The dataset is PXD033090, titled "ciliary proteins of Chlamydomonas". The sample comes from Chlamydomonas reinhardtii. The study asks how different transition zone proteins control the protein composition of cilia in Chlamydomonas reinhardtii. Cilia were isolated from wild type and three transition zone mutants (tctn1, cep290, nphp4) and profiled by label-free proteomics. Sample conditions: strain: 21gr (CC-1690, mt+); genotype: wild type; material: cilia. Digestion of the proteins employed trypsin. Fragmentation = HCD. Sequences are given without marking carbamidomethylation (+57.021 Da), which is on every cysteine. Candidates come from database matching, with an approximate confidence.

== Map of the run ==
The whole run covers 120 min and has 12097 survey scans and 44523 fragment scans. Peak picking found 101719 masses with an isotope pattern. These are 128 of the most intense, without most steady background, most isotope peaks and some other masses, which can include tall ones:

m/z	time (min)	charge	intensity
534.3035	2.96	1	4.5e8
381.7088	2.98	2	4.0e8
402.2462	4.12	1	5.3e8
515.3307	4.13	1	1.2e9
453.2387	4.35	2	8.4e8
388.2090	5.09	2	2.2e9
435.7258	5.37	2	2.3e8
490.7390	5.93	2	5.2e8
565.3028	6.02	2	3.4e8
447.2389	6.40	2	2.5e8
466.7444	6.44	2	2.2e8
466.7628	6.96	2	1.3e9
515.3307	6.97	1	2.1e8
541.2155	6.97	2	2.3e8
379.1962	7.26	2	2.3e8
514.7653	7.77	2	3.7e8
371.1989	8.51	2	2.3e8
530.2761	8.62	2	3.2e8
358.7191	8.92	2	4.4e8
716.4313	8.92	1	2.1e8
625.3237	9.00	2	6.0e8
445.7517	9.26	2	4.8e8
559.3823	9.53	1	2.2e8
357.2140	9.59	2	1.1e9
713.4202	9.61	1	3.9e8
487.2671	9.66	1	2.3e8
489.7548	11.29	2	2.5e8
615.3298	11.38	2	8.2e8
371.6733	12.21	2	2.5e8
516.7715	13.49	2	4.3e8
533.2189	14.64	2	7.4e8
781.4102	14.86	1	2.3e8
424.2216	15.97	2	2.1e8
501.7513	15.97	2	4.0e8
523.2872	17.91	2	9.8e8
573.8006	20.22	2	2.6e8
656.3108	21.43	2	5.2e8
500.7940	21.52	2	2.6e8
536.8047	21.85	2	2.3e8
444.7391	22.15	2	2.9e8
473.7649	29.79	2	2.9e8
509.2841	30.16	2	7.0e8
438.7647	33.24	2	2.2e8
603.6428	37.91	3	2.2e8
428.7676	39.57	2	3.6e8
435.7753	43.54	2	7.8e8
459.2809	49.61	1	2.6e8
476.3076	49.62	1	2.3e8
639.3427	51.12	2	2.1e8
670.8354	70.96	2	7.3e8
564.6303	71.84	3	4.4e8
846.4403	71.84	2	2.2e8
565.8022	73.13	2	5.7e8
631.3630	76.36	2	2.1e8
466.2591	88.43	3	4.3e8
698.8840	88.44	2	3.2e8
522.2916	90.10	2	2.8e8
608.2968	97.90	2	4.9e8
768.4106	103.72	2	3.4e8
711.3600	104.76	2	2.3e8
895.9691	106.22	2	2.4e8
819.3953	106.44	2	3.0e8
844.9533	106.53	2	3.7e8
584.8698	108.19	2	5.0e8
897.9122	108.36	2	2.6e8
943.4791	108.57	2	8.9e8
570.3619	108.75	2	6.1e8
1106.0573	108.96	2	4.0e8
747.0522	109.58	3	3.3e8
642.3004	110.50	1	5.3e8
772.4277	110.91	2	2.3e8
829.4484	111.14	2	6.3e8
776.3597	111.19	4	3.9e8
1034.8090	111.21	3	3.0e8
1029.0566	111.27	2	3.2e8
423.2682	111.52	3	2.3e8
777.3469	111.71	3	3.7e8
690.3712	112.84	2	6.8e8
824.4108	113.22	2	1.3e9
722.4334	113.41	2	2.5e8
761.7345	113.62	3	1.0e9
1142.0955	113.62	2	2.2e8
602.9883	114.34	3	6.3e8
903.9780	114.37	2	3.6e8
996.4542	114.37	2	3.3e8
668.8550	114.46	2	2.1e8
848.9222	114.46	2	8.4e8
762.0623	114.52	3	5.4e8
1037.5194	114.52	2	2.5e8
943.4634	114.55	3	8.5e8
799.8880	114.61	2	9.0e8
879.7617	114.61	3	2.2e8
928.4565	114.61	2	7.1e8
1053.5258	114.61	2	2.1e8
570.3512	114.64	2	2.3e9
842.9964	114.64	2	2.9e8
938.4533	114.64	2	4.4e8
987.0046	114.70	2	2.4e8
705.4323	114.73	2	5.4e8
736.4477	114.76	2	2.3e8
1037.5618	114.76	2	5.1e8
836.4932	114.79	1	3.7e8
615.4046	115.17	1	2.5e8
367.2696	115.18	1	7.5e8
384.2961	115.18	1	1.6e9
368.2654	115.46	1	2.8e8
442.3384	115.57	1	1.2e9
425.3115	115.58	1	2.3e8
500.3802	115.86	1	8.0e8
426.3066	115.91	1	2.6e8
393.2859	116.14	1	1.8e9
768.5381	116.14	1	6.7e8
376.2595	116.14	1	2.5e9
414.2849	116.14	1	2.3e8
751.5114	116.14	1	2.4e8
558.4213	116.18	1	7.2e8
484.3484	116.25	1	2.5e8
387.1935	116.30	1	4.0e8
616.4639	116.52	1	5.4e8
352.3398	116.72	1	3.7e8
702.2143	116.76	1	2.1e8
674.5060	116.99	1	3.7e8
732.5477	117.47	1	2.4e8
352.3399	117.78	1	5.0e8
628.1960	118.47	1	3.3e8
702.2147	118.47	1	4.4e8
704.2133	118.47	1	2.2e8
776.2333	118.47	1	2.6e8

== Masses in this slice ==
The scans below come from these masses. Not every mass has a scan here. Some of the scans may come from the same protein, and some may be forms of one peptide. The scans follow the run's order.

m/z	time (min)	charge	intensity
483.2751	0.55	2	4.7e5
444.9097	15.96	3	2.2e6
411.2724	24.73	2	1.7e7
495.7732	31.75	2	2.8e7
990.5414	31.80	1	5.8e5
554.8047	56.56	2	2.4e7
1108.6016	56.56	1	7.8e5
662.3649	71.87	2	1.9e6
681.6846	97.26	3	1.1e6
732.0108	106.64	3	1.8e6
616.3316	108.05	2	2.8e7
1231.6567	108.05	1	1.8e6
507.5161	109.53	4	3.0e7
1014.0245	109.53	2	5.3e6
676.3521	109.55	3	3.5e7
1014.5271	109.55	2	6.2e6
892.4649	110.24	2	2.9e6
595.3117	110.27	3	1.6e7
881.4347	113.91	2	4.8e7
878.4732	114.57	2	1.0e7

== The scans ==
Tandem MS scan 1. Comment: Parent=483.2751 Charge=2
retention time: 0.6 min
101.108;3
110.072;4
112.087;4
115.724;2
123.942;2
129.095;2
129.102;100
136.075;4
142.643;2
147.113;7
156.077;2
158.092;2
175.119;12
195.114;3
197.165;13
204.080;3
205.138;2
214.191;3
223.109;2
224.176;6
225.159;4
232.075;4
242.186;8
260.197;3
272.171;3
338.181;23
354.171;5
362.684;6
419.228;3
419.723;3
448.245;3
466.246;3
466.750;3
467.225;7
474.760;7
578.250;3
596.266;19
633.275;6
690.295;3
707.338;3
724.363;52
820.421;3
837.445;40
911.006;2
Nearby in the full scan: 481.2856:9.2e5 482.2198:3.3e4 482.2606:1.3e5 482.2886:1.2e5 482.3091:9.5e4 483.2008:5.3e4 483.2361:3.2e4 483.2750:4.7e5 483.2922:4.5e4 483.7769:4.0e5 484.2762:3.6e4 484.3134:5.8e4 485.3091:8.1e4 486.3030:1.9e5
Identified fragments:
- 175.12: y1
- 338.18: y2
- 467.23: y3
- 596.27: y4
- 724.36: y5
- 362.68: y5 2+
- 837.45: y6
- 419.23: y6 2+
- 242.19: b2
- 158.09: y1-NH3
- 578.25: y4-H2O
- 707.34: y5-NH3
- 354.17: y5-NH3 2+
- 820.42: y6-NH3
- 224.18: b2-H2O
- 225.16: b2-NH3
- 101.11: a1
- 214.19: a2
- 474.76: precursor-NH3 2+
- 112.09: imm(R-NH3)
- 136.08: imm(Y)
Peptide call: KLKEEYR (99%)
From: Flagellar associated protein (CHLRE_14g614850v5, A0A2K3CXH6)

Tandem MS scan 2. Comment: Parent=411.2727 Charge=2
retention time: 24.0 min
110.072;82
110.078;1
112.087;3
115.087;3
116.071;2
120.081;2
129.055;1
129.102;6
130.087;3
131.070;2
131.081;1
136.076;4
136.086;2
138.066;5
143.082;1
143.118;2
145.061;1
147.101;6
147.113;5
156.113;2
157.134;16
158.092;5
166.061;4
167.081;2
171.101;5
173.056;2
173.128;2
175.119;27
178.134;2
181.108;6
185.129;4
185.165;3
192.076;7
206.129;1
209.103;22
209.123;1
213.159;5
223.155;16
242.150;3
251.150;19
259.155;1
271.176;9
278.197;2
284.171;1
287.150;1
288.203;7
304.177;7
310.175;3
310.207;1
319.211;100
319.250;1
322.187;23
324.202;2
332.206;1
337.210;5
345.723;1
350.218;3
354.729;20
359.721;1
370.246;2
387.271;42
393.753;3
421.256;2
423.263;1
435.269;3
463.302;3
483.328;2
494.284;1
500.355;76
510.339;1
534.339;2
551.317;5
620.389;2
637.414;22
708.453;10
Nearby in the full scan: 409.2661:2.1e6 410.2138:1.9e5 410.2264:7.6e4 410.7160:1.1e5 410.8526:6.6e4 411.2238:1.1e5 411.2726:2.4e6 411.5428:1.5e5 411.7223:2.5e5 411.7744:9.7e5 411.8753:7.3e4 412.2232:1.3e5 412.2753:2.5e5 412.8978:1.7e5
Identified fragments:
- 175.12: y1
- 288.20: y2
- 387.27: y3
- 500.36: y4
- 637.41: y5
- 319.21: y5 2+
- 708.45: y6
- 354.73: y6 2+
- 185.13: b2
- 322.19: b3
- 435.27: b4
- 534.34: b5
- 158.09: y1-NH3
- 271.18: y2-NH3
- 370.25: y3-NH3
- 483.33: y4-NH3
- 620.39: y5-NH3
- 304.18: b3-H2O
- 157.13: a2
- 181.11: int(AH-CO)
- 185.17: int(LV-CO)
- 209.10: int(AH)
- 213.16: int(LV)
- 223.16: int(HL-CO)
- 251.15: int(HL)
- 350.22: int(HLV)
- 421.26: int(AHLV)
- 463.30: int(HLVL)
- 110.07: imm(H)
- 112.09: imm(R-NH3)
Peptide call: LAHLVLR (99%)
From: Flagellar associated protein (CHLRE_14g614850v5, A0A2K3CXH6)

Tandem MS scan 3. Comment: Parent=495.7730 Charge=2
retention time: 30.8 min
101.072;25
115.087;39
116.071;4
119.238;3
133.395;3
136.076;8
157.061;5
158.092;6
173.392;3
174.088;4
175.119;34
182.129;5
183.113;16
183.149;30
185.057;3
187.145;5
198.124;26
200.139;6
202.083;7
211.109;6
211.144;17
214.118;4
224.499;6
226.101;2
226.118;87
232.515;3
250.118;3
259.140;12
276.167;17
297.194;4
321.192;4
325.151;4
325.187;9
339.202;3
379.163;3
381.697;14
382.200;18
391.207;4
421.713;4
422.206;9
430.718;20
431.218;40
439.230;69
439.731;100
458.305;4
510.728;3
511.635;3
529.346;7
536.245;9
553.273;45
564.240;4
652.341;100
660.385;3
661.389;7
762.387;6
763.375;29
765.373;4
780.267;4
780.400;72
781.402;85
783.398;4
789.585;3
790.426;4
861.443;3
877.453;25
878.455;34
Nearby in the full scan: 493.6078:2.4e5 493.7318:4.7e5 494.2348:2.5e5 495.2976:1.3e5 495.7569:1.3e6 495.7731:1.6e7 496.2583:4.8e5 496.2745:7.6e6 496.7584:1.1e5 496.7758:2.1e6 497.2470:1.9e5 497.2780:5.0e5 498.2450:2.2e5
Identified fragments:
- 175.12: y1
- 276.17: y2
- 439.23: y3
- 553.27: y4
- 652.34: y5
- 780.40: y6
- 877.45: y7
- 211.14: b2
- 339.20: b3
- 158.09: y1-NH3
- 259.14: y2-NH3
- 422.21: y3-NH3
- 536.25: y4-NH3
- 762.39: y6-H2O
- 763.38: y6-NH3
- 381.70: y6-H2O 2+
- 430.72: y7-NH3 2+
- 321.19: b3-H2O
- 183.15: a2
- 198.12: int(PQ-CO)
- 214.12: int(VN)
- 226.12: int(PQ)
- 325.19: int(PQV)
- 379.16: int(NYT)
- 101.07: imm(Q)
- 136.08: imm(Y)
Peptide call: LPQVNYTR (99%)
From: Flagellar associated protein (CHLRE_14g614850v5, A0A2K3CXH6)

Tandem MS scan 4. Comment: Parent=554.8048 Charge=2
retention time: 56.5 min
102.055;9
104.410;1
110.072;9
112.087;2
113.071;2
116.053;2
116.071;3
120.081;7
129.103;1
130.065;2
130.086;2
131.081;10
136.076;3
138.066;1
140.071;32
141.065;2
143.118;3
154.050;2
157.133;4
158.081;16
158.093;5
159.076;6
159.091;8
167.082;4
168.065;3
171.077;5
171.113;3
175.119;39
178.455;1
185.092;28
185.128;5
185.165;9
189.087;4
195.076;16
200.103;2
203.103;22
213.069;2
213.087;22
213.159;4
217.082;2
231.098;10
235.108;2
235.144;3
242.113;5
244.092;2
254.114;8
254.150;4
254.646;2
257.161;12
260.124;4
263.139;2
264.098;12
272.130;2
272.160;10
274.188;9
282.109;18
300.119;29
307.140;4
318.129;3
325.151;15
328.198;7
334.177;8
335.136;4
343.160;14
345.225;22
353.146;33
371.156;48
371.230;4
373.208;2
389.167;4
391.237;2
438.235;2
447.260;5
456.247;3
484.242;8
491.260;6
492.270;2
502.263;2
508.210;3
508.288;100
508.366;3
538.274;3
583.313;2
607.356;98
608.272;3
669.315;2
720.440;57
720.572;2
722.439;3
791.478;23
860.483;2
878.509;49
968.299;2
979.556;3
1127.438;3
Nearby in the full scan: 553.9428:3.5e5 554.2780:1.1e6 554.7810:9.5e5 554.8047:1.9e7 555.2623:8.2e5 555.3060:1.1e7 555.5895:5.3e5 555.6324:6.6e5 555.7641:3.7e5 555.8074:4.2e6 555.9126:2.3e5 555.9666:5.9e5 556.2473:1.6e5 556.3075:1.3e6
Identified fragments:
- 175.12: y1
- 274.19: y2
- 345.23: y3
- 508.29: y4
- 607.36: y5
- 720.44: y6
- 791.48: y7
- 878.51: y8
- 979.56: y9
- 231.10: b2
- 318.13: b3
- 389.17: b4
- 158.09: y1-NH3
- 257.16: y2-NH3
- 328.20: y3-NH3
- 491.26: y4-NH3
- 213.09: b2-H2O
- 300.12: b3-H2O
- 371.16: b4-H2O
- 484.24: b5-H2O
- 583.31: b6-H2O
- 102.06: a1
- 203.10: a2
- 131.08: int(SA-CO)
- 141.07: int(SA-H2O)
- 143.12: int(AV-CO)
- 157.13: int(AL-CO)
- 159.08: int(SA)
- 171.08: int(TS-H2O)
- 171.11: int(AV)
- 185.13: int(AL)
- 185.17: int(LV-CO)
- 189.09: int(TS)
- 213.16: int(LV)
- 235.11: int(YA)
- 235.14: int(VY-CO)
- 242.11: int(TSA-H2O)
- 254.15: int(SAL-H2O)
- 260.12: int(TSA)
- 263.14: int(VY)
- 272.16: int(SAL)
- 334.18: int(VYA)
- 371.23: int(SALV)
- 373.21: int(TSAL)
- 447.26: int(ALVY)
- 112.09: imm(R-NH3)
- 136.08: imm(Y)
Peptide call: ETSALVYAVR (99%)
From: Flagellar associated protein (CHLRE_14g614850v5, A0A2K3CXH6)

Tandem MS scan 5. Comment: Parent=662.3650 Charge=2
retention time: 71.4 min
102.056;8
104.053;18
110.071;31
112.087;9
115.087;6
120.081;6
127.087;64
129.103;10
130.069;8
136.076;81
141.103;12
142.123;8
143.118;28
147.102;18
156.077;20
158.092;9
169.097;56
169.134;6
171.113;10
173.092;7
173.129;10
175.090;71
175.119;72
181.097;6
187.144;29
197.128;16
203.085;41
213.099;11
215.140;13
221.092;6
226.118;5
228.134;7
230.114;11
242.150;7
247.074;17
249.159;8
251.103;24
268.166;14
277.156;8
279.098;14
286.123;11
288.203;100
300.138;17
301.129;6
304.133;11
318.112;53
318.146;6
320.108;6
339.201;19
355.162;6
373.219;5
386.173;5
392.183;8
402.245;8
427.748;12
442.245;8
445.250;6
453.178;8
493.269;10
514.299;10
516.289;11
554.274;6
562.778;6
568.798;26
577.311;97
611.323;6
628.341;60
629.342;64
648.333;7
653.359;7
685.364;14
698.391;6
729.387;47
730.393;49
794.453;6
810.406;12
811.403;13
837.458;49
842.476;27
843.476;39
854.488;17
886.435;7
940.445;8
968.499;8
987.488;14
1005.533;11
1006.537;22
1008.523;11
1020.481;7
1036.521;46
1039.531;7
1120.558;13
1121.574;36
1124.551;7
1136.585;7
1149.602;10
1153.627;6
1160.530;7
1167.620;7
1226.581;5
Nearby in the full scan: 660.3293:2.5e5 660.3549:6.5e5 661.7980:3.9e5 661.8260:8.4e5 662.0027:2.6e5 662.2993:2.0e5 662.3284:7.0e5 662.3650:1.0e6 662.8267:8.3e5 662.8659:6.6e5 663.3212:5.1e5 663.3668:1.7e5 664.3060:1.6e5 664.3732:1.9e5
Identified fragments:
- 175.12: y1
- 288.20: y2
- 514.30: y4
- 854.49: y7
- 427.75: y7 2+
- 493.27: y8 2+
- 1153.63: y10
- 577.31: y10 2+
- 171.11: b2
- 268.17: b3
- 339.20: b4
- 1036.52: b10
- 1149.60: b11
- 158.09: y1-NH3
- 837.46: y7-NH3
- 968.50: y8-NH3
- 1039.53: y9-NH3
- 1136.59: y10-NH3
- 568.80: y10-NH3 2+
- 143.12: a2
- 653.36: precursor-H2O 2+
- 300.14: int(PAM)
- 102.06: imm(E)
- 104.05: imm(M)
- 112.09: imm(R-NH3)
Peptide call: GLPAMPSRPELR (99%)
From: Flagellar associated protein (CHLRE_14g614850v5, A0A2K3CXH6)

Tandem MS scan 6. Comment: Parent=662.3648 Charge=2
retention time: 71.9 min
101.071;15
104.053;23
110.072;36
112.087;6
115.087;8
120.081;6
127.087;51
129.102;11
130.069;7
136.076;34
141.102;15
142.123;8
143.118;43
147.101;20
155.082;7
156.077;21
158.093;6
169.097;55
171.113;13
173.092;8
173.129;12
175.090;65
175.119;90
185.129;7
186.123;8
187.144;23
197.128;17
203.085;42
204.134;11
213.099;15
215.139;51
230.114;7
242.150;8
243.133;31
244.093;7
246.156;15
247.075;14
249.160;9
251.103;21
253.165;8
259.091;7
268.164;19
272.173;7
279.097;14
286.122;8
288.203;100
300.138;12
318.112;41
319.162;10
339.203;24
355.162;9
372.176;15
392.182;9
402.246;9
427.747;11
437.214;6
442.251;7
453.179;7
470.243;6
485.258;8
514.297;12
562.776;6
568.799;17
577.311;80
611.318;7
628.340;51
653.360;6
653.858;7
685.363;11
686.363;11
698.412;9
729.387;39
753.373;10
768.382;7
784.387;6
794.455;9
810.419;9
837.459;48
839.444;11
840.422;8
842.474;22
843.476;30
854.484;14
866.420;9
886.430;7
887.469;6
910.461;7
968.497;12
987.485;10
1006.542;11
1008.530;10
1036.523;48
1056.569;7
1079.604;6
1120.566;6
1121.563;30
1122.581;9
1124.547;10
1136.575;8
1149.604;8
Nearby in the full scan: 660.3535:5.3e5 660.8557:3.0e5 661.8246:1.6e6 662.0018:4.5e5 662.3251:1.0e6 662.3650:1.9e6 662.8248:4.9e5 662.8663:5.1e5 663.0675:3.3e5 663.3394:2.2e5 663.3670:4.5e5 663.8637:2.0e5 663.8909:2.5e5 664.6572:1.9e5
Same precursor as scan 5. Shared peaks include that scan's b10, b11, y1, y2, y4, y7, y7 2+ and y10 2+.
Identified fragments:
- 175.12: y1
- 288.20: y2
- 514.30: y4
- 854.48: y7
- 427.75: y7 2+
- 1056.57: y9
- 577.31: y10 2+
- 171.11: b2
- 268.16: b3
- 339.20: b4
- 470.24: b5
- 810.42: b8
- 1036.52: b10
- 1149.60: b11
- 158.09: y1-NH3
- 837.46: y7-NH3
- 968.50: y8-NH3
- 1136.58: y10-NH3
- 568.80: y10-NH3 2+
- 143.12: a2
- 442.25: a5
- 1008.53: a10
- 653.36: precursor-H2O 2+
- 653.86: precursor-NH3 2+
- 300.14: int(PAM)
- 104.05: imm(M)
- 112.09: imm(R-NH3)
Peptide call: GLPAMPSRPELR (99%)
From: Flagellar associated protein (CHLRE_14g614850v5, A0A2K3CXH6)

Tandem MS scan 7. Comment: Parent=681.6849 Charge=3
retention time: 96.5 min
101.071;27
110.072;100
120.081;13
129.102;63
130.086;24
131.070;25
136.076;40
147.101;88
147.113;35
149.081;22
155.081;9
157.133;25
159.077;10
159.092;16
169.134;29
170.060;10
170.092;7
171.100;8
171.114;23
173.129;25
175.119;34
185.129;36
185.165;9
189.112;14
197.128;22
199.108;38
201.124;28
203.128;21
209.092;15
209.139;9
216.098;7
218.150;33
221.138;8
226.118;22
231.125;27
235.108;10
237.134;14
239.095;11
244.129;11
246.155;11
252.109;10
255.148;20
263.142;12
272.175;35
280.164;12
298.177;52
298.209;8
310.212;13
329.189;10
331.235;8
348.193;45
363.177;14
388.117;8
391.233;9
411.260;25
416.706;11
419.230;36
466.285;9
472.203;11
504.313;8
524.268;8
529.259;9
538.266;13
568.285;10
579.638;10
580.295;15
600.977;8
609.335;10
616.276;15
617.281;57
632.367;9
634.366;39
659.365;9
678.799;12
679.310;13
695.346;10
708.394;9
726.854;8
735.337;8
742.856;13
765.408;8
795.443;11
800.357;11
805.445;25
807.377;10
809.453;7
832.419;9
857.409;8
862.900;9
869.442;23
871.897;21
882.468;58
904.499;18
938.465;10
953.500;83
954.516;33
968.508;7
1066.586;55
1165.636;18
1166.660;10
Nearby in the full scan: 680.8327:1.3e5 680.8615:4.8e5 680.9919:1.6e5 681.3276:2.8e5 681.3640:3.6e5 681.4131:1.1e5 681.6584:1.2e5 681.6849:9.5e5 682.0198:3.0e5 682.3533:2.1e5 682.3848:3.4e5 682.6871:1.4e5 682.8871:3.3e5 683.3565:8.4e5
Identified fragments:
- 147.11: y1
- 218.15: y2
- 331.24: y3
- 869.44: y7
- 968.51: y8
- 244.13: b2
- 938.47: b8
- 538.27: b9 2+
- 726.85: b12 2+
- 800.36: b13 2+
- 129.10: y1-H2O
- 130.09: y1-NH3
- 201.12: y2-NH3
- 805.45: y7-CH4SO
- 226.12: b2-H2O
- 363.18: b3-H2O
- 679.31: b6-H2O
- 529.26: b9-H2O 2+
- 101.07: imm(Q)
- 110.07: imm(H)
- 136.08: imm(Y)
Peptide call: DKHNTTLQHVYDM[+15.9949]LLAK (99%)
From: Flagellar associated protein (CHLRE_14g614850v5, A0A2K3CXH6)

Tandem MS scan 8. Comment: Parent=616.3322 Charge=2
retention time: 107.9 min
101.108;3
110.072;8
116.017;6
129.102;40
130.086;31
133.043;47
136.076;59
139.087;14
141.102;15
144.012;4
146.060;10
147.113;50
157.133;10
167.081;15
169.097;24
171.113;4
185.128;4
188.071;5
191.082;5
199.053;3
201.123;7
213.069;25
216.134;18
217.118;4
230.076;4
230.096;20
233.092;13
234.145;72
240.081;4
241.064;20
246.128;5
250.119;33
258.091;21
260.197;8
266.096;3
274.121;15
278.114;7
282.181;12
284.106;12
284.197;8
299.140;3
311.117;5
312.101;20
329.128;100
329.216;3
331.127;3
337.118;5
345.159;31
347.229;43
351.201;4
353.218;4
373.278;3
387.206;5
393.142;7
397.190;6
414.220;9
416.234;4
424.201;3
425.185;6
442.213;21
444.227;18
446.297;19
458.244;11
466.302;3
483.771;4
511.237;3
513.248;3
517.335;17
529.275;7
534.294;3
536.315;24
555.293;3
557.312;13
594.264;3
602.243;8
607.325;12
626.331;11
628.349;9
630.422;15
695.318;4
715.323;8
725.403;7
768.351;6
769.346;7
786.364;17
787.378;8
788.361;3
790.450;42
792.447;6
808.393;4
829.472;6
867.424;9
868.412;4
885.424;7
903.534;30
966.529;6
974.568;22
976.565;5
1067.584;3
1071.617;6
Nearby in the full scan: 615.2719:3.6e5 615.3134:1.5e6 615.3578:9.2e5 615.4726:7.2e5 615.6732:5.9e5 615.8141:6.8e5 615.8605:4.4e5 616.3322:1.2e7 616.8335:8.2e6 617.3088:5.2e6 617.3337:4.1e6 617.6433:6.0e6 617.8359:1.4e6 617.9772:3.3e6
Identified fragments:
- 147.11: y1
- 234.15: y2
- 347.23: y3
- 446.30: y4
- 517.34: y5
- 630.42: y6
- 790.45: y7
- 903.53: y8
- 974.57: y9
- 1071.62: y10
- 536.32: y10 2+
- 258.09: b2
- 329.13: b3
- 442.21: b4
- 602.24: b5
- 715.32: b6
- 786.36: b7
- 885.42: b8
- 129.10: y1-H2O
- 130.09: y1-NH3
- 216.13: y2-H2O
- 217.12: y2-NH3
- 329.22: y3-H2O
- 240.08: b2-H2O
- 311.12: b3-H2O
- 424.20: b4-H2O
- 768.35: b7-H2O
- 867.42: b8-H2O
- 133.04: a1
- 230.10: a2
- 414.22: a4
- 607.33: precursor-H2O 2+
- 141.10: int(PA-CO)
- 157.13: int(AL-CO)
- 169.10: int(PA)
- 171.11: int(AV)
- 185.13: int(AL)
- 201.12: int(LS)
- 246.13: int(LC-CO)
- 274.12: int(LC)
- 282.18: int(PAL)
- 284.20: int(LAV)
- 345.16: int(ALC)
- 387.21: int(LCL)
- 444.23: int(CLAV)
- 458.24: int(ALCL)
- 555.29: int(PALCL)
- 626.33: int(PALCLA)
- 101.11: imm(K)
Peptide call: CPALCLAVLSK (99%)
From: Flagellar associated protein (CHLRE_14g614850v5, A0A2K3CXH6)

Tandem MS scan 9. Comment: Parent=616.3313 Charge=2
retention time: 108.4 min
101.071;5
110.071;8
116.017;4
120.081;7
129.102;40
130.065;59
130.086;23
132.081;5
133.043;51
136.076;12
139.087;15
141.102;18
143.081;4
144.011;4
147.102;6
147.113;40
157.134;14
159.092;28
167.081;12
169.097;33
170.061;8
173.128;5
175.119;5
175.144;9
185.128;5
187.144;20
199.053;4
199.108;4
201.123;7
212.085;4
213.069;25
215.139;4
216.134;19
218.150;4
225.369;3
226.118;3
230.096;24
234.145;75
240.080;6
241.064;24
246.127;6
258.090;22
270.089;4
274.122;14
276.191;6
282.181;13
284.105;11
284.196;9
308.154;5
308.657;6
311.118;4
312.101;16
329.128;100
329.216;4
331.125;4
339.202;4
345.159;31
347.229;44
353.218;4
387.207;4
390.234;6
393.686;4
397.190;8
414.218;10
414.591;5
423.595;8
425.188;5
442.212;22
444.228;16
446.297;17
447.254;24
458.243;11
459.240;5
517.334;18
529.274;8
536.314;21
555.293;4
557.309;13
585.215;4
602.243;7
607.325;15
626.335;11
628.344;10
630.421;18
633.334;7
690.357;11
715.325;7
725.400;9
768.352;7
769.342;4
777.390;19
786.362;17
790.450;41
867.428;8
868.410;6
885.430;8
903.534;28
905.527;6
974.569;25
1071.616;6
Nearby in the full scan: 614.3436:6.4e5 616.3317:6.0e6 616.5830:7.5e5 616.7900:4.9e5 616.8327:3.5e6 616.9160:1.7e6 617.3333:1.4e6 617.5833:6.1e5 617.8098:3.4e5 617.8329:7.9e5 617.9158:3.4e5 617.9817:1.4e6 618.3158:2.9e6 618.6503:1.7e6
Same precursor as scan 8. Shared peaks include that scan's y4, y5, y6, y7, y8, y9, y10 and y10 2+.
Identified fragments:
- 147.11: y1
- 234.15: y2
- 347.23: y3
- 446.30: y4
- 517.33: y5
- 630.42: y6
- 790.45: y7
- 903.53: y8
- 974.57: y9
- 1071.62: y10
- 536.31: y10 2+
- 258.09: b2
- 329.13: b3
- 442.21: b4
- 602.24: b5
- 715.33: b6
- 786.36: b7
- 885.43: b8
- 129.10: y1-H2O
- 130.09: y1-NH3
- 216.13: y2-H2O
- 329.22: y3-H2O
- 240.08: b2-H2O
- 311.12: b3-H2O
- 768.35: b7-H2O
- 867.43: b8-H2O
- 133.04: a1
- 230.10: a2
- 414.22: a4
- 607.33: precursor-H2O 2+
- 141.10: int(PA-CO)
- 157.13: int(AL-CO)
- 169.10: int(PA)
- 173.13: int(LS-CO)
- 185.13: int(AL)
- 201.12: int(LS)
- 246.13: int(LC-CO)
- 274.12: int(LC)
- 282.18: int(PAL)
- 284.20: int(LAV)
- 345.16: int(ALC)
- 387.21: int(LCL)
- 444.23: int(CLAV)
- 458.24: int(ALCL)
- 555.29: int(PALCL)
- 626.34: int(PALCLA)
Peptide call: CPALCLAVLSK (99%)
From: Flagellar associated protein (CHLRE_14g614850v5, A0A2K3CXH6)

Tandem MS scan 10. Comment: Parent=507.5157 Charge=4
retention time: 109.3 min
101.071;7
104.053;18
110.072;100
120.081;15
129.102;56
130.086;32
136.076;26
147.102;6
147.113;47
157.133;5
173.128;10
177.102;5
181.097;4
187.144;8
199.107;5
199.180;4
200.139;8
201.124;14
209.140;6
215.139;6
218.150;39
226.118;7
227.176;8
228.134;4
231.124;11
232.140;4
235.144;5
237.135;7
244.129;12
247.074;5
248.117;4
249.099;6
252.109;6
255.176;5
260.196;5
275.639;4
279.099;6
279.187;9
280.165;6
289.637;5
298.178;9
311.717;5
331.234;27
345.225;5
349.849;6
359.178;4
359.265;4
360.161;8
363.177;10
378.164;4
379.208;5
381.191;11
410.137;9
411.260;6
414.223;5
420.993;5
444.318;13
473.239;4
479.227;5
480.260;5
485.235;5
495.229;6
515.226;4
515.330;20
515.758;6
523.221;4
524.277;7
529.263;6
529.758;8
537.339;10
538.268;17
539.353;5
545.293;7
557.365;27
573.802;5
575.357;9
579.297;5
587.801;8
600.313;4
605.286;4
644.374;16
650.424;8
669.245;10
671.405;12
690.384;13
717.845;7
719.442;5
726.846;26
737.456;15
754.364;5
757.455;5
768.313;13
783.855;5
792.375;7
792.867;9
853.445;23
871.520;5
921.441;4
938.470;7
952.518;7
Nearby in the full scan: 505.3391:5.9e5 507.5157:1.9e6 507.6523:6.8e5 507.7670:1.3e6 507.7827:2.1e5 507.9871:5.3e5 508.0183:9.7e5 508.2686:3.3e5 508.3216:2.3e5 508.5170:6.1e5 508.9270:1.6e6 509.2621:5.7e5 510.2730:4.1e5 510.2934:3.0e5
Against scan 7, this peptide measures about 16.00 Da lighter. Shared peaks include that scan's b2, b8, b9 2+, b12 2+, y1, y2 and y3. Moved by the same mass: scan 7's y7 to 853.45, y8 to 952.52.
Identified fragments:
- 147.11: y1
- 218.15: y2
- 331.23: y3
- 444.32: y4
- 575.36: y5
- 690.38: y6
- 853.45: y7
- 952.52: y8
- 545.29: y9 2+
- 244.13: b2
- 381.19: b3
- 495.23: b4
- 248.12: b4 2+
- 938.47: b8
- 538.27: b9 2+
- 359.18: b9 3+
- 587.80: b10 2+
- 726.85: b12 2+
- 129.10: y1-H2O
- 130.09: y1-NH3
- 200.14: y2-H2O
- 201.12: y2-NH3
- 600.31: y10-H2O 2+
- 226.12: b2-H2O
- 363.18: b3-H2O
- 289.64: b5-H2O 2+
- 921.44: b8-NH3
- 529.26: b9-H2O 2+
- 529.76: b9-NH3 2+
- 717.85: b12-H2O 2+
- 783.86: b13-NH3 2+
- 187.14: int(TL-CO)
- 199.18: int(LL-CO)
- 209.14: int(HV-CO)
- 215.14: int(TL)
- 227.18: int(LL)
- 237.14: int(HV)
- 247.07: int(DM)
- 252.11: int(HN)
- 279.10: int(YD)
- 360.16: int(DML)
- 378.16: int(VYD)
- 379.21: int(LQH)
- 410.14: int(YDM)
- 480.26: int(TLQH)
- 515.23: int(HVYD)
- 523.22: int(YDML)
- 101.07: imm(Q)
- 104.05: imm(M)
- 110.07: imm(H)
- 136.08: imm(Y)
Peptide call: DKHNTTLQHVYDMLLAK (99%)
From: Flagellar associated protein (CHLRE_14g614850v5, A0A2K3CXH6)

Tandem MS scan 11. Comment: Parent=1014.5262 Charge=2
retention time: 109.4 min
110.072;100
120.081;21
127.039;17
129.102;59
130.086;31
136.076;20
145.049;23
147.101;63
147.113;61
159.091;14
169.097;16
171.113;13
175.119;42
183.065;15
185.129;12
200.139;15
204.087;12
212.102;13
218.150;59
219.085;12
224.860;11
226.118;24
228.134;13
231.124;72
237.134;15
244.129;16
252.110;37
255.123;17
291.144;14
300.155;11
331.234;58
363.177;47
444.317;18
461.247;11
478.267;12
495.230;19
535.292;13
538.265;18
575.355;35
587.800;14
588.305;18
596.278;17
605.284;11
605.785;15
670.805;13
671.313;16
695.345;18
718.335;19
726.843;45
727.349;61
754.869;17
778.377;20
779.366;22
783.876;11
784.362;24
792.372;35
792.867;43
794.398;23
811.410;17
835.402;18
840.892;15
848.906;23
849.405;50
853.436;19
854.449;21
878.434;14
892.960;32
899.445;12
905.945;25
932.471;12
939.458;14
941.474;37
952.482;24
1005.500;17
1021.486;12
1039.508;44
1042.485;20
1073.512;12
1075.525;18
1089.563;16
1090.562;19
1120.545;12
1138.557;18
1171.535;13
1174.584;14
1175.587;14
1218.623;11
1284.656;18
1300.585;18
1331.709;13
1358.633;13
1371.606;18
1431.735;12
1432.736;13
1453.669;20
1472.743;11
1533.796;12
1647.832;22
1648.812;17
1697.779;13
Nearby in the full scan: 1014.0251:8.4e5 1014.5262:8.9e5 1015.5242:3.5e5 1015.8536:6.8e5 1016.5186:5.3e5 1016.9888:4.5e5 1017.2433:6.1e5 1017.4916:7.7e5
Compared with scan 10, this peptide measures about 1.00 Da heavier. Shared peaks include that scan's b2, b4, y1, y2, y3, y4, y5 and y7. Moved by the same mass, divided by the ion's charge: scan 10's b8 to 939.46, b10 2+ to 588.31, b12 2+ to 727.35.
Identified fragments:
- 147.11: y1
- 218.15: y2
- 331.23: y3
- 444.32: y4
- 575.36: y5
- 853.44: y7
- 1089.56: y9
- 1218.62: y10
- 1331.71: y11
- 1432.74: y12
- 1533.80: y13
- 1647.83: y14
- 892.96: y15 2+
- 244.13: b2
- 495.23: b4
- 596.28: b5
- 939.46: b8
- 1175.59: b10
- 588.31: b10 2+
- 1453.67: b12
- 727.35: b12 2+
- 792.87: b13 2+
- 1697.78: b14
- 849.41: b14 2+
- 905.95: b15 2+
- 941.47: b16 2+
- 129.10: y1-H2O
- 130.09: y1-NH3
- 200.14: y2-H2O
- 226.12: b2-H2O
- 363.18: b3-H2O
- 718.34: b12-H2O 2+
- 840.89: b14-NH3 2+
- 932.47: b16-H2O 2+
- 1005.50: precursor-H2O 2+
- 185.13: int(LA)
- 237.13: int(HV)
- 252.11: int(HN)
- 110.07: imm(H)
- 136.08: imm(Y)
- 1090.56: y9 iso1
Peptide call: DKHNTTLQ[+0.9840]HVYDMLLAK (90%)
From: Flagellar associated protein (CHLRE_14g614850v5, A0A2K3CXH6)

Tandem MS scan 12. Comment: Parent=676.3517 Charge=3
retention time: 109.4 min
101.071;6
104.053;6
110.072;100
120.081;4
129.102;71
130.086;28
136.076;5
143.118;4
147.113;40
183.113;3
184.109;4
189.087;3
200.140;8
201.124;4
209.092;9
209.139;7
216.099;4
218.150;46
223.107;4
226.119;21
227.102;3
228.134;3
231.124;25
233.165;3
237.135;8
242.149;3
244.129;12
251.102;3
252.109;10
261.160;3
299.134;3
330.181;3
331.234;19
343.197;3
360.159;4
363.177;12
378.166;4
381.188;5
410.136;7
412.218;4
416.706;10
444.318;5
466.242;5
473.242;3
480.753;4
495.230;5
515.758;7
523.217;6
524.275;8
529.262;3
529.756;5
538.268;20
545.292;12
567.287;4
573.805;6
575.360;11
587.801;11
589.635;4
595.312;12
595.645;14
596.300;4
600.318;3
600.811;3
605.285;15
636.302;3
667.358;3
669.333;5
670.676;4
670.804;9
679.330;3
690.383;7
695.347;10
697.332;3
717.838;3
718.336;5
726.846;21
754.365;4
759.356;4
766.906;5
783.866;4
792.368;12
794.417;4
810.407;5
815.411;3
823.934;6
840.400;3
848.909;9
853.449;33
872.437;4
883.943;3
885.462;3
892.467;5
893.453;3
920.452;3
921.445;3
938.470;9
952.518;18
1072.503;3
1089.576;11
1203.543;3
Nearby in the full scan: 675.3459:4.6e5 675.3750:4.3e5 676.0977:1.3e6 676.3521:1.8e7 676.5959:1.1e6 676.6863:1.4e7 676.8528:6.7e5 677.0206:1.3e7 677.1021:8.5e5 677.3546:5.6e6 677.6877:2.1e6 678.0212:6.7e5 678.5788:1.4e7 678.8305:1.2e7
The same neutral mass as scan 10, in a different charge state and at about the same time. The peaks in common include scan 10's y2, y3, y4, y5, y6, y7, y8 and y9 2+.
Identified fragments:
- 147.11: y1
- 218.15: y2
- 331.23: y3
- 444.32: y4
- 575.36: y5
- 690.38: y6
- 853.45: y7
- 952.52: y8
- 1089.58: y9
- 545.29: y9 2+
- 766.91: y13 2+
- 823.93: y14 2+
- 892.47: y15 2+
- 595.31: y15 3+
- 244.13: b2
- 381.19: b3
- 495.23: b4
- 697.33: b6
- 810.41: b7
- 938.47: b8
- 538.27: b9 2+
- 587.80: b10 2+
- 669.33: b11 2+
- 726.85: b12 2+
- 792.37: b13 2+
- 848.91: b14 2+
- 129.10: y1-H2O
- 130.09: y1-NH3
- 200.14: y2-H2O
- 201.12: y2-NH3
- 600.32: y10-H2O 2+
- 600.81: y10-NH3 2+
- 815.41: y14-NH3 2+
- 883.94: y15-NH3 2+
- 226.12: b2-H2O
- 227.10: b2-NH3
- 363.18: b3-H2O
- 920.45: b8-H2O
- 921.45: b8-NH3
- 529.26: b9-H2O 2+
- 529.76: b9-NH3 2+
- 717.84: b12-H2O 2+
- 718.34: b12-NH3 2+
- 840.40: b14-NH3 2+
- 670.68: precursor-NH3 3+
- 209.14: int(HV-CO)
- 216.10: int(NT)
- 237.14: int(HV)
- 242.15: int(LQ)
- 252.11: int(HN)
- 343.20: int(TLQ)
- 360.16: int(DML)
- 378.17: int(VYD)
- 410.14: int(YDM)
- 473.24: int(DMLL)
- 101.07: imm(Q)
- 104.05: imm(M)
- 110.07: imm(H)
- 136.08: imm(Y)
- 595.65: y15 3+ iso1
Peptide call: DKHNTTLQHVYDMLLAK (99%)
From: Flagellar associated protein (CHLRE_14g614850v5, A0A2K3CXH6)

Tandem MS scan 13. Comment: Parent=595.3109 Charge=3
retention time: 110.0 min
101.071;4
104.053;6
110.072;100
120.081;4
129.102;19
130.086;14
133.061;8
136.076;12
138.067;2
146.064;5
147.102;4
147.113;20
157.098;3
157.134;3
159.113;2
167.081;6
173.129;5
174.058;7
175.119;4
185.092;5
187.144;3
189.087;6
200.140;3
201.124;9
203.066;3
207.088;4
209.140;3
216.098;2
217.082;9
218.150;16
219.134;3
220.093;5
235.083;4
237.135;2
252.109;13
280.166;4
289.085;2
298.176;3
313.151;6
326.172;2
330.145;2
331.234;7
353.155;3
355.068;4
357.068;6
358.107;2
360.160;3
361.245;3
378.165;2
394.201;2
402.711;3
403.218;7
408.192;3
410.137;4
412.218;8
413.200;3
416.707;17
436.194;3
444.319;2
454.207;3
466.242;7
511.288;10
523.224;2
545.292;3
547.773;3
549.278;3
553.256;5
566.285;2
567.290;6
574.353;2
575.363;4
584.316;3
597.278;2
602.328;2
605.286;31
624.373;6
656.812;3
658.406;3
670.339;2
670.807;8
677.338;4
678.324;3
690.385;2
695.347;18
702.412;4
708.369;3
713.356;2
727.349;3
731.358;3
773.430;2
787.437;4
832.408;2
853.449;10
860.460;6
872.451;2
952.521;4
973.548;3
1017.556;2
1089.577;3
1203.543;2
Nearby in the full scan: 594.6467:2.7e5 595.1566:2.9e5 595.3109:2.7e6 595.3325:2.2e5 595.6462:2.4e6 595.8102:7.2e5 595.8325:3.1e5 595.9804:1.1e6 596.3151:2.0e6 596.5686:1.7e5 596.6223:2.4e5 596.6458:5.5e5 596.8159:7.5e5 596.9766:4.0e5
Against scan 12, this peptide measures about 243.12 Da lighter. Recurring here: that scan's y3, y4, y5, y6, y7, y8, y9 and y9 2+. Moved by the same mass, divided by the ion's charge: that scan's b4 to 252.11 (b2 here), b6 to 454.21 (b4 here), b7 to 567.29 (b5 here), b8 to 695.35 (b6 here), b9 2+ to 416.71 (b7 2+ here).
Identified fragments:
- 147.11: y1
- 218.15: y2
- 331.23: y3
- 444.32: y4
- 575.36: y5
- 690.39: y6
- 853.45: y7
- 952.52: y8
- 1089.58: y9
- 545.29: y9 2+
- 252.11: b2
- 353.16: b3
- 454.21: b4
- 567.29: b5
- 695.35: b6
- 832.41: b7
- 416.71: b7 2+
- 466.24: b8 2+
- 547.77: b9 2+
- 605.29: b10 2+
- 670.81: b11 2+
- 727.35: b12 2+
- 129.10: y1-H2O
- 130.09: y1-NH3
- 200.14: y2-H2O
- 201.12: y2-NH3
- 235.08: b2-NH3
- 436.19: b4-H2O
- 549.28: b5-H2O
- 677.34: b6-H2O
- 678.32: b6-NH3
- 408.19: b7-NH3 2+
- 209.14: int(HV-CO)
- 216.10: int(NT)
- 237.14: int(HV)
- 360.16: int(DML)
- 378.17: int(VYD)
- 410.14: int(YDM)
- 523.22: int(YDML)
- 101.07: imm(Q)
- 104.05: imm(M)
- 110.07: imm(H)
- 136.08: imm(Y)
Peptide call: HNTTLQHVYDMLLAK (99%)
From: Flagellar associated protein (CHLRE_14g614850v5, A0A2K3CXH6)

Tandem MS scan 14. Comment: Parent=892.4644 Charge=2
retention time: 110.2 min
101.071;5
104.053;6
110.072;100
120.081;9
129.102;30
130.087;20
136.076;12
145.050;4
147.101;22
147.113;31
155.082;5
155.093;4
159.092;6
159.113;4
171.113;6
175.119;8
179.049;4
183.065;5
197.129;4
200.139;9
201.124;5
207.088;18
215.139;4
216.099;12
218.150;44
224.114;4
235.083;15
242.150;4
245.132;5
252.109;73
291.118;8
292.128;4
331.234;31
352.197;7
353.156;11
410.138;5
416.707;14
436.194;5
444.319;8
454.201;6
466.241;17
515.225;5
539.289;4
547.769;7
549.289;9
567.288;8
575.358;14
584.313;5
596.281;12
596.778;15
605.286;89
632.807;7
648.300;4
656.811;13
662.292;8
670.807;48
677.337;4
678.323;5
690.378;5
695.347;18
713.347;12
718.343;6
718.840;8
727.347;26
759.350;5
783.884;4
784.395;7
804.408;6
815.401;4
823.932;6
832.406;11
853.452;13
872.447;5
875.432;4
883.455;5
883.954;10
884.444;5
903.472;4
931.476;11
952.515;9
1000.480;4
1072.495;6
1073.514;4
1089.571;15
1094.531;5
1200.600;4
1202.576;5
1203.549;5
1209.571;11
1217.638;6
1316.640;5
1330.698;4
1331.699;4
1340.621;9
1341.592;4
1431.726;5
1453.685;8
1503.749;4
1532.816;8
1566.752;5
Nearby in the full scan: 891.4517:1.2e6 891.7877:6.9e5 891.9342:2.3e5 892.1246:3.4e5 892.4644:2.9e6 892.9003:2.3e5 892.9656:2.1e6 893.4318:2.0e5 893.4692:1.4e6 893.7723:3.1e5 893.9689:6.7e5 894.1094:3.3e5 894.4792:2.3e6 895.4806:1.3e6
Same neutral mass as scan 13, at another charge and at about the same time. Shared peaks include scan 13's y2, y3, y4, y5, y6, y7, y8 and y9.
Identified fragments:
- 147.11: y1
- 218.15: y2
- 331.23: y3
- 444.32: y4
- 575.36: y5
- 690.38: y6
- 853.45: y7
- 952.52: y8
- 1089.57: y9
- 1217.64: y10
- 1532.82: y13
- 823.93: y14 2+
- 252.11: b2
- 353.16: b3
- 454.20: b4
- 567.29: b5
- 695.35: b6
- 832.41: b7
- 416.71: b7 2+
- 931.48: b8
- 466.24: b8 2+
- 1094.53: b9
- 547.77: b9 2+
- 1209.57: b10
- 605.29: b10 2+
- 670.81: b11 2+
- 1453.69: b12
- 727.35: b12 2+
- 783.88: b13 2+
- 129.10: y1-H2O
- 130.09: y1-NH3
- 200.14: y2-H2O
- 201.12: y2-NH3
- 1200.60: y10-NH3
- 235.08: b2-NH3
- 436.19: b4-H2O
- 677.34: b6-H2O
- 678.32: b6-NH3
- 596.28: b10-H2O 2+
- 596.78: b10-NH3 2+
- 662.29: b11-NH3 2+
- 718.34: b12-H2O 2+
- 718.84: b12-NH3 2+
- 224.11: a2
- 539.29: a5
- 804.41: a7
- 883.46: precursor-H2O 2+
- 883.95: precursor-NH3 2+
- 197.13: int(TL-H2O)
- 215.14: int(TL)
- 216.10: int(NT)
- 242.15: int(LQ)
- 245.13: int(ML)
- 410.14: int(YDM)
- 515.23: int(HVYD)
- 101.07: imm(Q)
- 104.05: imm(M)
- 110.07: imm(H)
- 136.08: imm(Y)
Peptide call: HNTTLQHVYDMLLAK (99%)
From: Flagellar associated protein (CHLRE_14g614850v5, A0A2K3CXH6)

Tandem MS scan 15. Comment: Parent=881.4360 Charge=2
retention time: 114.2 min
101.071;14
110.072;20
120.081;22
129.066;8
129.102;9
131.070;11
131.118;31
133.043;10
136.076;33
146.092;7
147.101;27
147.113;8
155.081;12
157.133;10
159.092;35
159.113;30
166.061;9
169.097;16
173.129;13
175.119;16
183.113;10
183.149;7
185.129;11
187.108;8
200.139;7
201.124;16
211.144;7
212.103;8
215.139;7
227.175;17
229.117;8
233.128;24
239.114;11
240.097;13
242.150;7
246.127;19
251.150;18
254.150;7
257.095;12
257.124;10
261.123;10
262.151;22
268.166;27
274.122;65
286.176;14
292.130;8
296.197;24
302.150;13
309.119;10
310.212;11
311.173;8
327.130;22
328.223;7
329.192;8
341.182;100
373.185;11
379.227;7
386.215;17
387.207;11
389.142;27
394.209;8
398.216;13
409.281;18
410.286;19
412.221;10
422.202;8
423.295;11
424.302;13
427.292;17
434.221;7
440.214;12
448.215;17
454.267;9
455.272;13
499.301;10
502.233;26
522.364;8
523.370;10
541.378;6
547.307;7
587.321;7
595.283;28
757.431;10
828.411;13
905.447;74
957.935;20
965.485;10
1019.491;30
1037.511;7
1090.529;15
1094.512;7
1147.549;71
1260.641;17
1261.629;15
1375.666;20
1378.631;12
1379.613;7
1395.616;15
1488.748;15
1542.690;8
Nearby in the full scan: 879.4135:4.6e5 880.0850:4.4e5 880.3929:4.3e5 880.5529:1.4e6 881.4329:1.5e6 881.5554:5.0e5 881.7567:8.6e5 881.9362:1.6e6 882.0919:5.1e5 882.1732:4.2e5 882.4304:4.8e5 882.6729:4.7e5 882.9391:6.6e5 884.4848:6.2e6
Identified fragments:
- 175.12: y1
- 262.15: y2
- 448.22: y4
- 595.28: y5
- 905.45: y8
- 1019.49: y9
- 1090.53: y10
- 1147.55: y11
- 1260.64: y12
- 1375.67: y13
- 1488.75: y14
- 274.12: b2
- 387.21: b3
- 502.23: b4
- 373.19: y3-H2O
- 246.13: a2
- 242.15: int(LGA)
- 311.17: int(PNV)
- 120.08: imm(F)
- 133.04: imm(C(cam))
Peptide call: LCLDLGANPNVFGESR (99%)
From: Flagellar associated protein (CHLRE_14g614850v5, A0A2K3CXH6)

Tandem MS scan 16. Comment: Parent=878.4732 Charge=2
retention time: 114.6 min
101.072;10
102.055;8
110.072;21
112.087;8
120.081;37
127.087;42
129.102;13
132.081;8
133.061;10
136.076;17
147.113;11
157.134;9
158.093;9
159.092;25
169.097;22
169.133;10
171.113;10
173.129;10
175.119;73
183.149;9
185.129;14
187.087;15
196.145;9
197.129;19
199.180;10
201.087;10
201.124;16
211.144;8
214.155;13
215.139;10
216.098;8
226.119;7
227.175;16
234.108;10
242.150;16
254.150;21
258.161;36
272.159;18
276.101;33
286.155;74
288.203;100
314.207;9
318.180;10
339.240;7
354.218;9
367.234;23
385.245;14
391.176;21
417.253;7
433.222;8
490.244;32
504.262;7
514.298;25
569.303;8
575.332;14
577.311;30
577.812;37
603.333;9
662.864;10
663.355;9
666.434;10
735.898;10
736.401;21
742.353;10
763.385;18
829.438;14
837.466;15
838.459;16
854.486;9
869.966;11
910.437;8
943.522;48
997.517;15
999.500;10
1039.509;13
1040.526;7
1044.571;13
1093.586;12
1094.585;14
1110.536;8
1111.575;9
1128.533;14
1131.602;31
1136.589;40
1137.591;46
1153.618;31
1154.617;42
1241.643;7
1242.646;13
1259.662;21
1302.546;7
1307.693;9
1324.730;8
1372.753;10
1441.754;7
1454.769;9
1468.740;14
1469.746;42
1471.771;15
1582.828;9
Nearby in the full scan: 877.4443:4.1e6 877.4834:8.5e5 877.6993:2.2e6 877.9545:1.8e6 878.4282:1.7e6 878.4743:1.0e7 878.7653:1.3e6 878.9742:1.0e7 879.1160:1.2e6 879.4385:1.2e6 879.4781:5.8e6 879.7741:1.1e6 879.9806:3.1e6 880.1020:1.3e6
Compared with scan 5, the neutral mass is about 432.22 Da heavier. The peaks in common include scan 5's y1, y2, y4, y7, y10 and y10 2+. Moved by the same mass: that scan's b2 to 603.33 (b5 here), b10 to 1468.74 (b13 here).
Identified fragments:
- 175.12: y1
- 288.20: y2
- 514.30: y4
- 854.49: y7
- 1153.62: y10
- 577.31: y10 2+
- 735.90: y13 2+
- 286.16: b2
- 433.22: b3
- 490.24: b4
- 603.33: b5
- 1242.65: b11
- 1468.74: b13
- 158.09: y1-NH3
- 837.47: y7-NH3
- 1136.59: y10-NH3
- 258.16: a2
- 575.33: a5
- 869.97: precursor-NH3 2+
- 318.18: int(FGL)
- 391.18: int(WFG)
- 504.26: int(WFGL)
- 102.06: imm(E)
- 112.09: imm(R-NH3)
- 120.08: imm(F)
- 159.09: imm(W)
- 577.81: y10 2+ iso1
- 1137.59: y10-NH3 iso1
- 1154.62: y10 iso1
Peptide call: VWFGLPAMPSRPELR (99%)
From: Flagellar associated protein (CHLRE_14g614850v5, A0A2K3CXH6)

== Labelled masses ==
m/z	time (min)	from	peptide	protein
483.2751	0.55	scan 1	KLKEEYR	Flagellar associated protein (A0A2K3CXH6)
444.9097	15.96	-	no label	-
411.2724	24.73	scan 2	LAHLVLR	Flagellar associated protein (A0A2K3CXH6)
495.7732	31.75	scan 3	LPQVNYTR	Flagellar associated protein (A0A2K3CXH6)
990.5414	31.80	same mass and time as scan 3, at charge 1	LPQVNYTR	Flagellar associated protein (A0A2K3CXH6)
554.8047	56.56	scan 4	ETSALVYAVR	Flagellar associated protein (A0A2K3CXH6)
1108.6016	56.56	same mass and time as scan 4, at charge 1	ETSALVYAVR	Flagellar associated protein (A0A2K3CXH6)
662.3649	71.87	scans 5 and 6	GLPAMPSRPELR	Flagellar associated protein (A0A2K3CXH6)
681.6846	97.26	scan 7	DKHNTTLQHVYDM[+15.9949]LLAK	Flagellar associated protein (A0A2K3CXH6)
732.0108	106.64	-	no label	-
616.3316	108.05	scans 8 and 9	CPALCLAVLSK	Flagellar associated protein (A0A2K3CXH6)
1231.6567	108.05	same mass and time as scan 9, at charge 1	CPALCLAVLSK	Flagellar associated protein (A0A2K3CXH6)
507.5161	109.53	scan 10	DKHNTTLQHVYDMLLAK	Flagellar associated protein (A0A2K3CXH6)
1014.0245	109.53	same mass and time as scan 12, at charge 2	DKHNTTLQHVYDMLLAK	Flagellar associated protein (A0A2K3CXH6)
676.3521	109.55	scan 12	DKHNTTLQHVYDMLLAK	Flagellar associated protein (A0A2K3CXH6)
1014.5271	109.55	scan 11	DKHNTTLQ[+0.9840]HVYDMLLAK	Flagellar associated protein (A0A2K3CXH6)
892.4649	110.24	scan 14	HNTTLQHVYDMLLAK	Flagellar associated protein (A0A2K3CXH6)
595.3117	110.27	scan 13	HNTTLQHVYDMLLAK	Flagellar associated protein (A0A2K3CXH6)
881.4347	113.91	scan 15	LCLDLGANPNVFGESR	Flagellar associated protein (A0A2K3CXH6)
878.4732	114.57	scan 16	VWFGLPAMPSRPELR	Flagellar associated protein (A0A2K3CXH6)

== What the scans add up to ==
- Scans 1, 2, 3, 4, 5, 6, 7, 8, 9, 10, 11, 12, 13, 14, 15 and 16: 10 peptides of Flagellar associated protein (CHLRE_14g614850v5, A0A2K3CXH6). These scans cover residues 1354-1378, 1417-1441, 1469-1475, 1509-1519, 1526-1541 and 1562-1568 of its 2057 residues.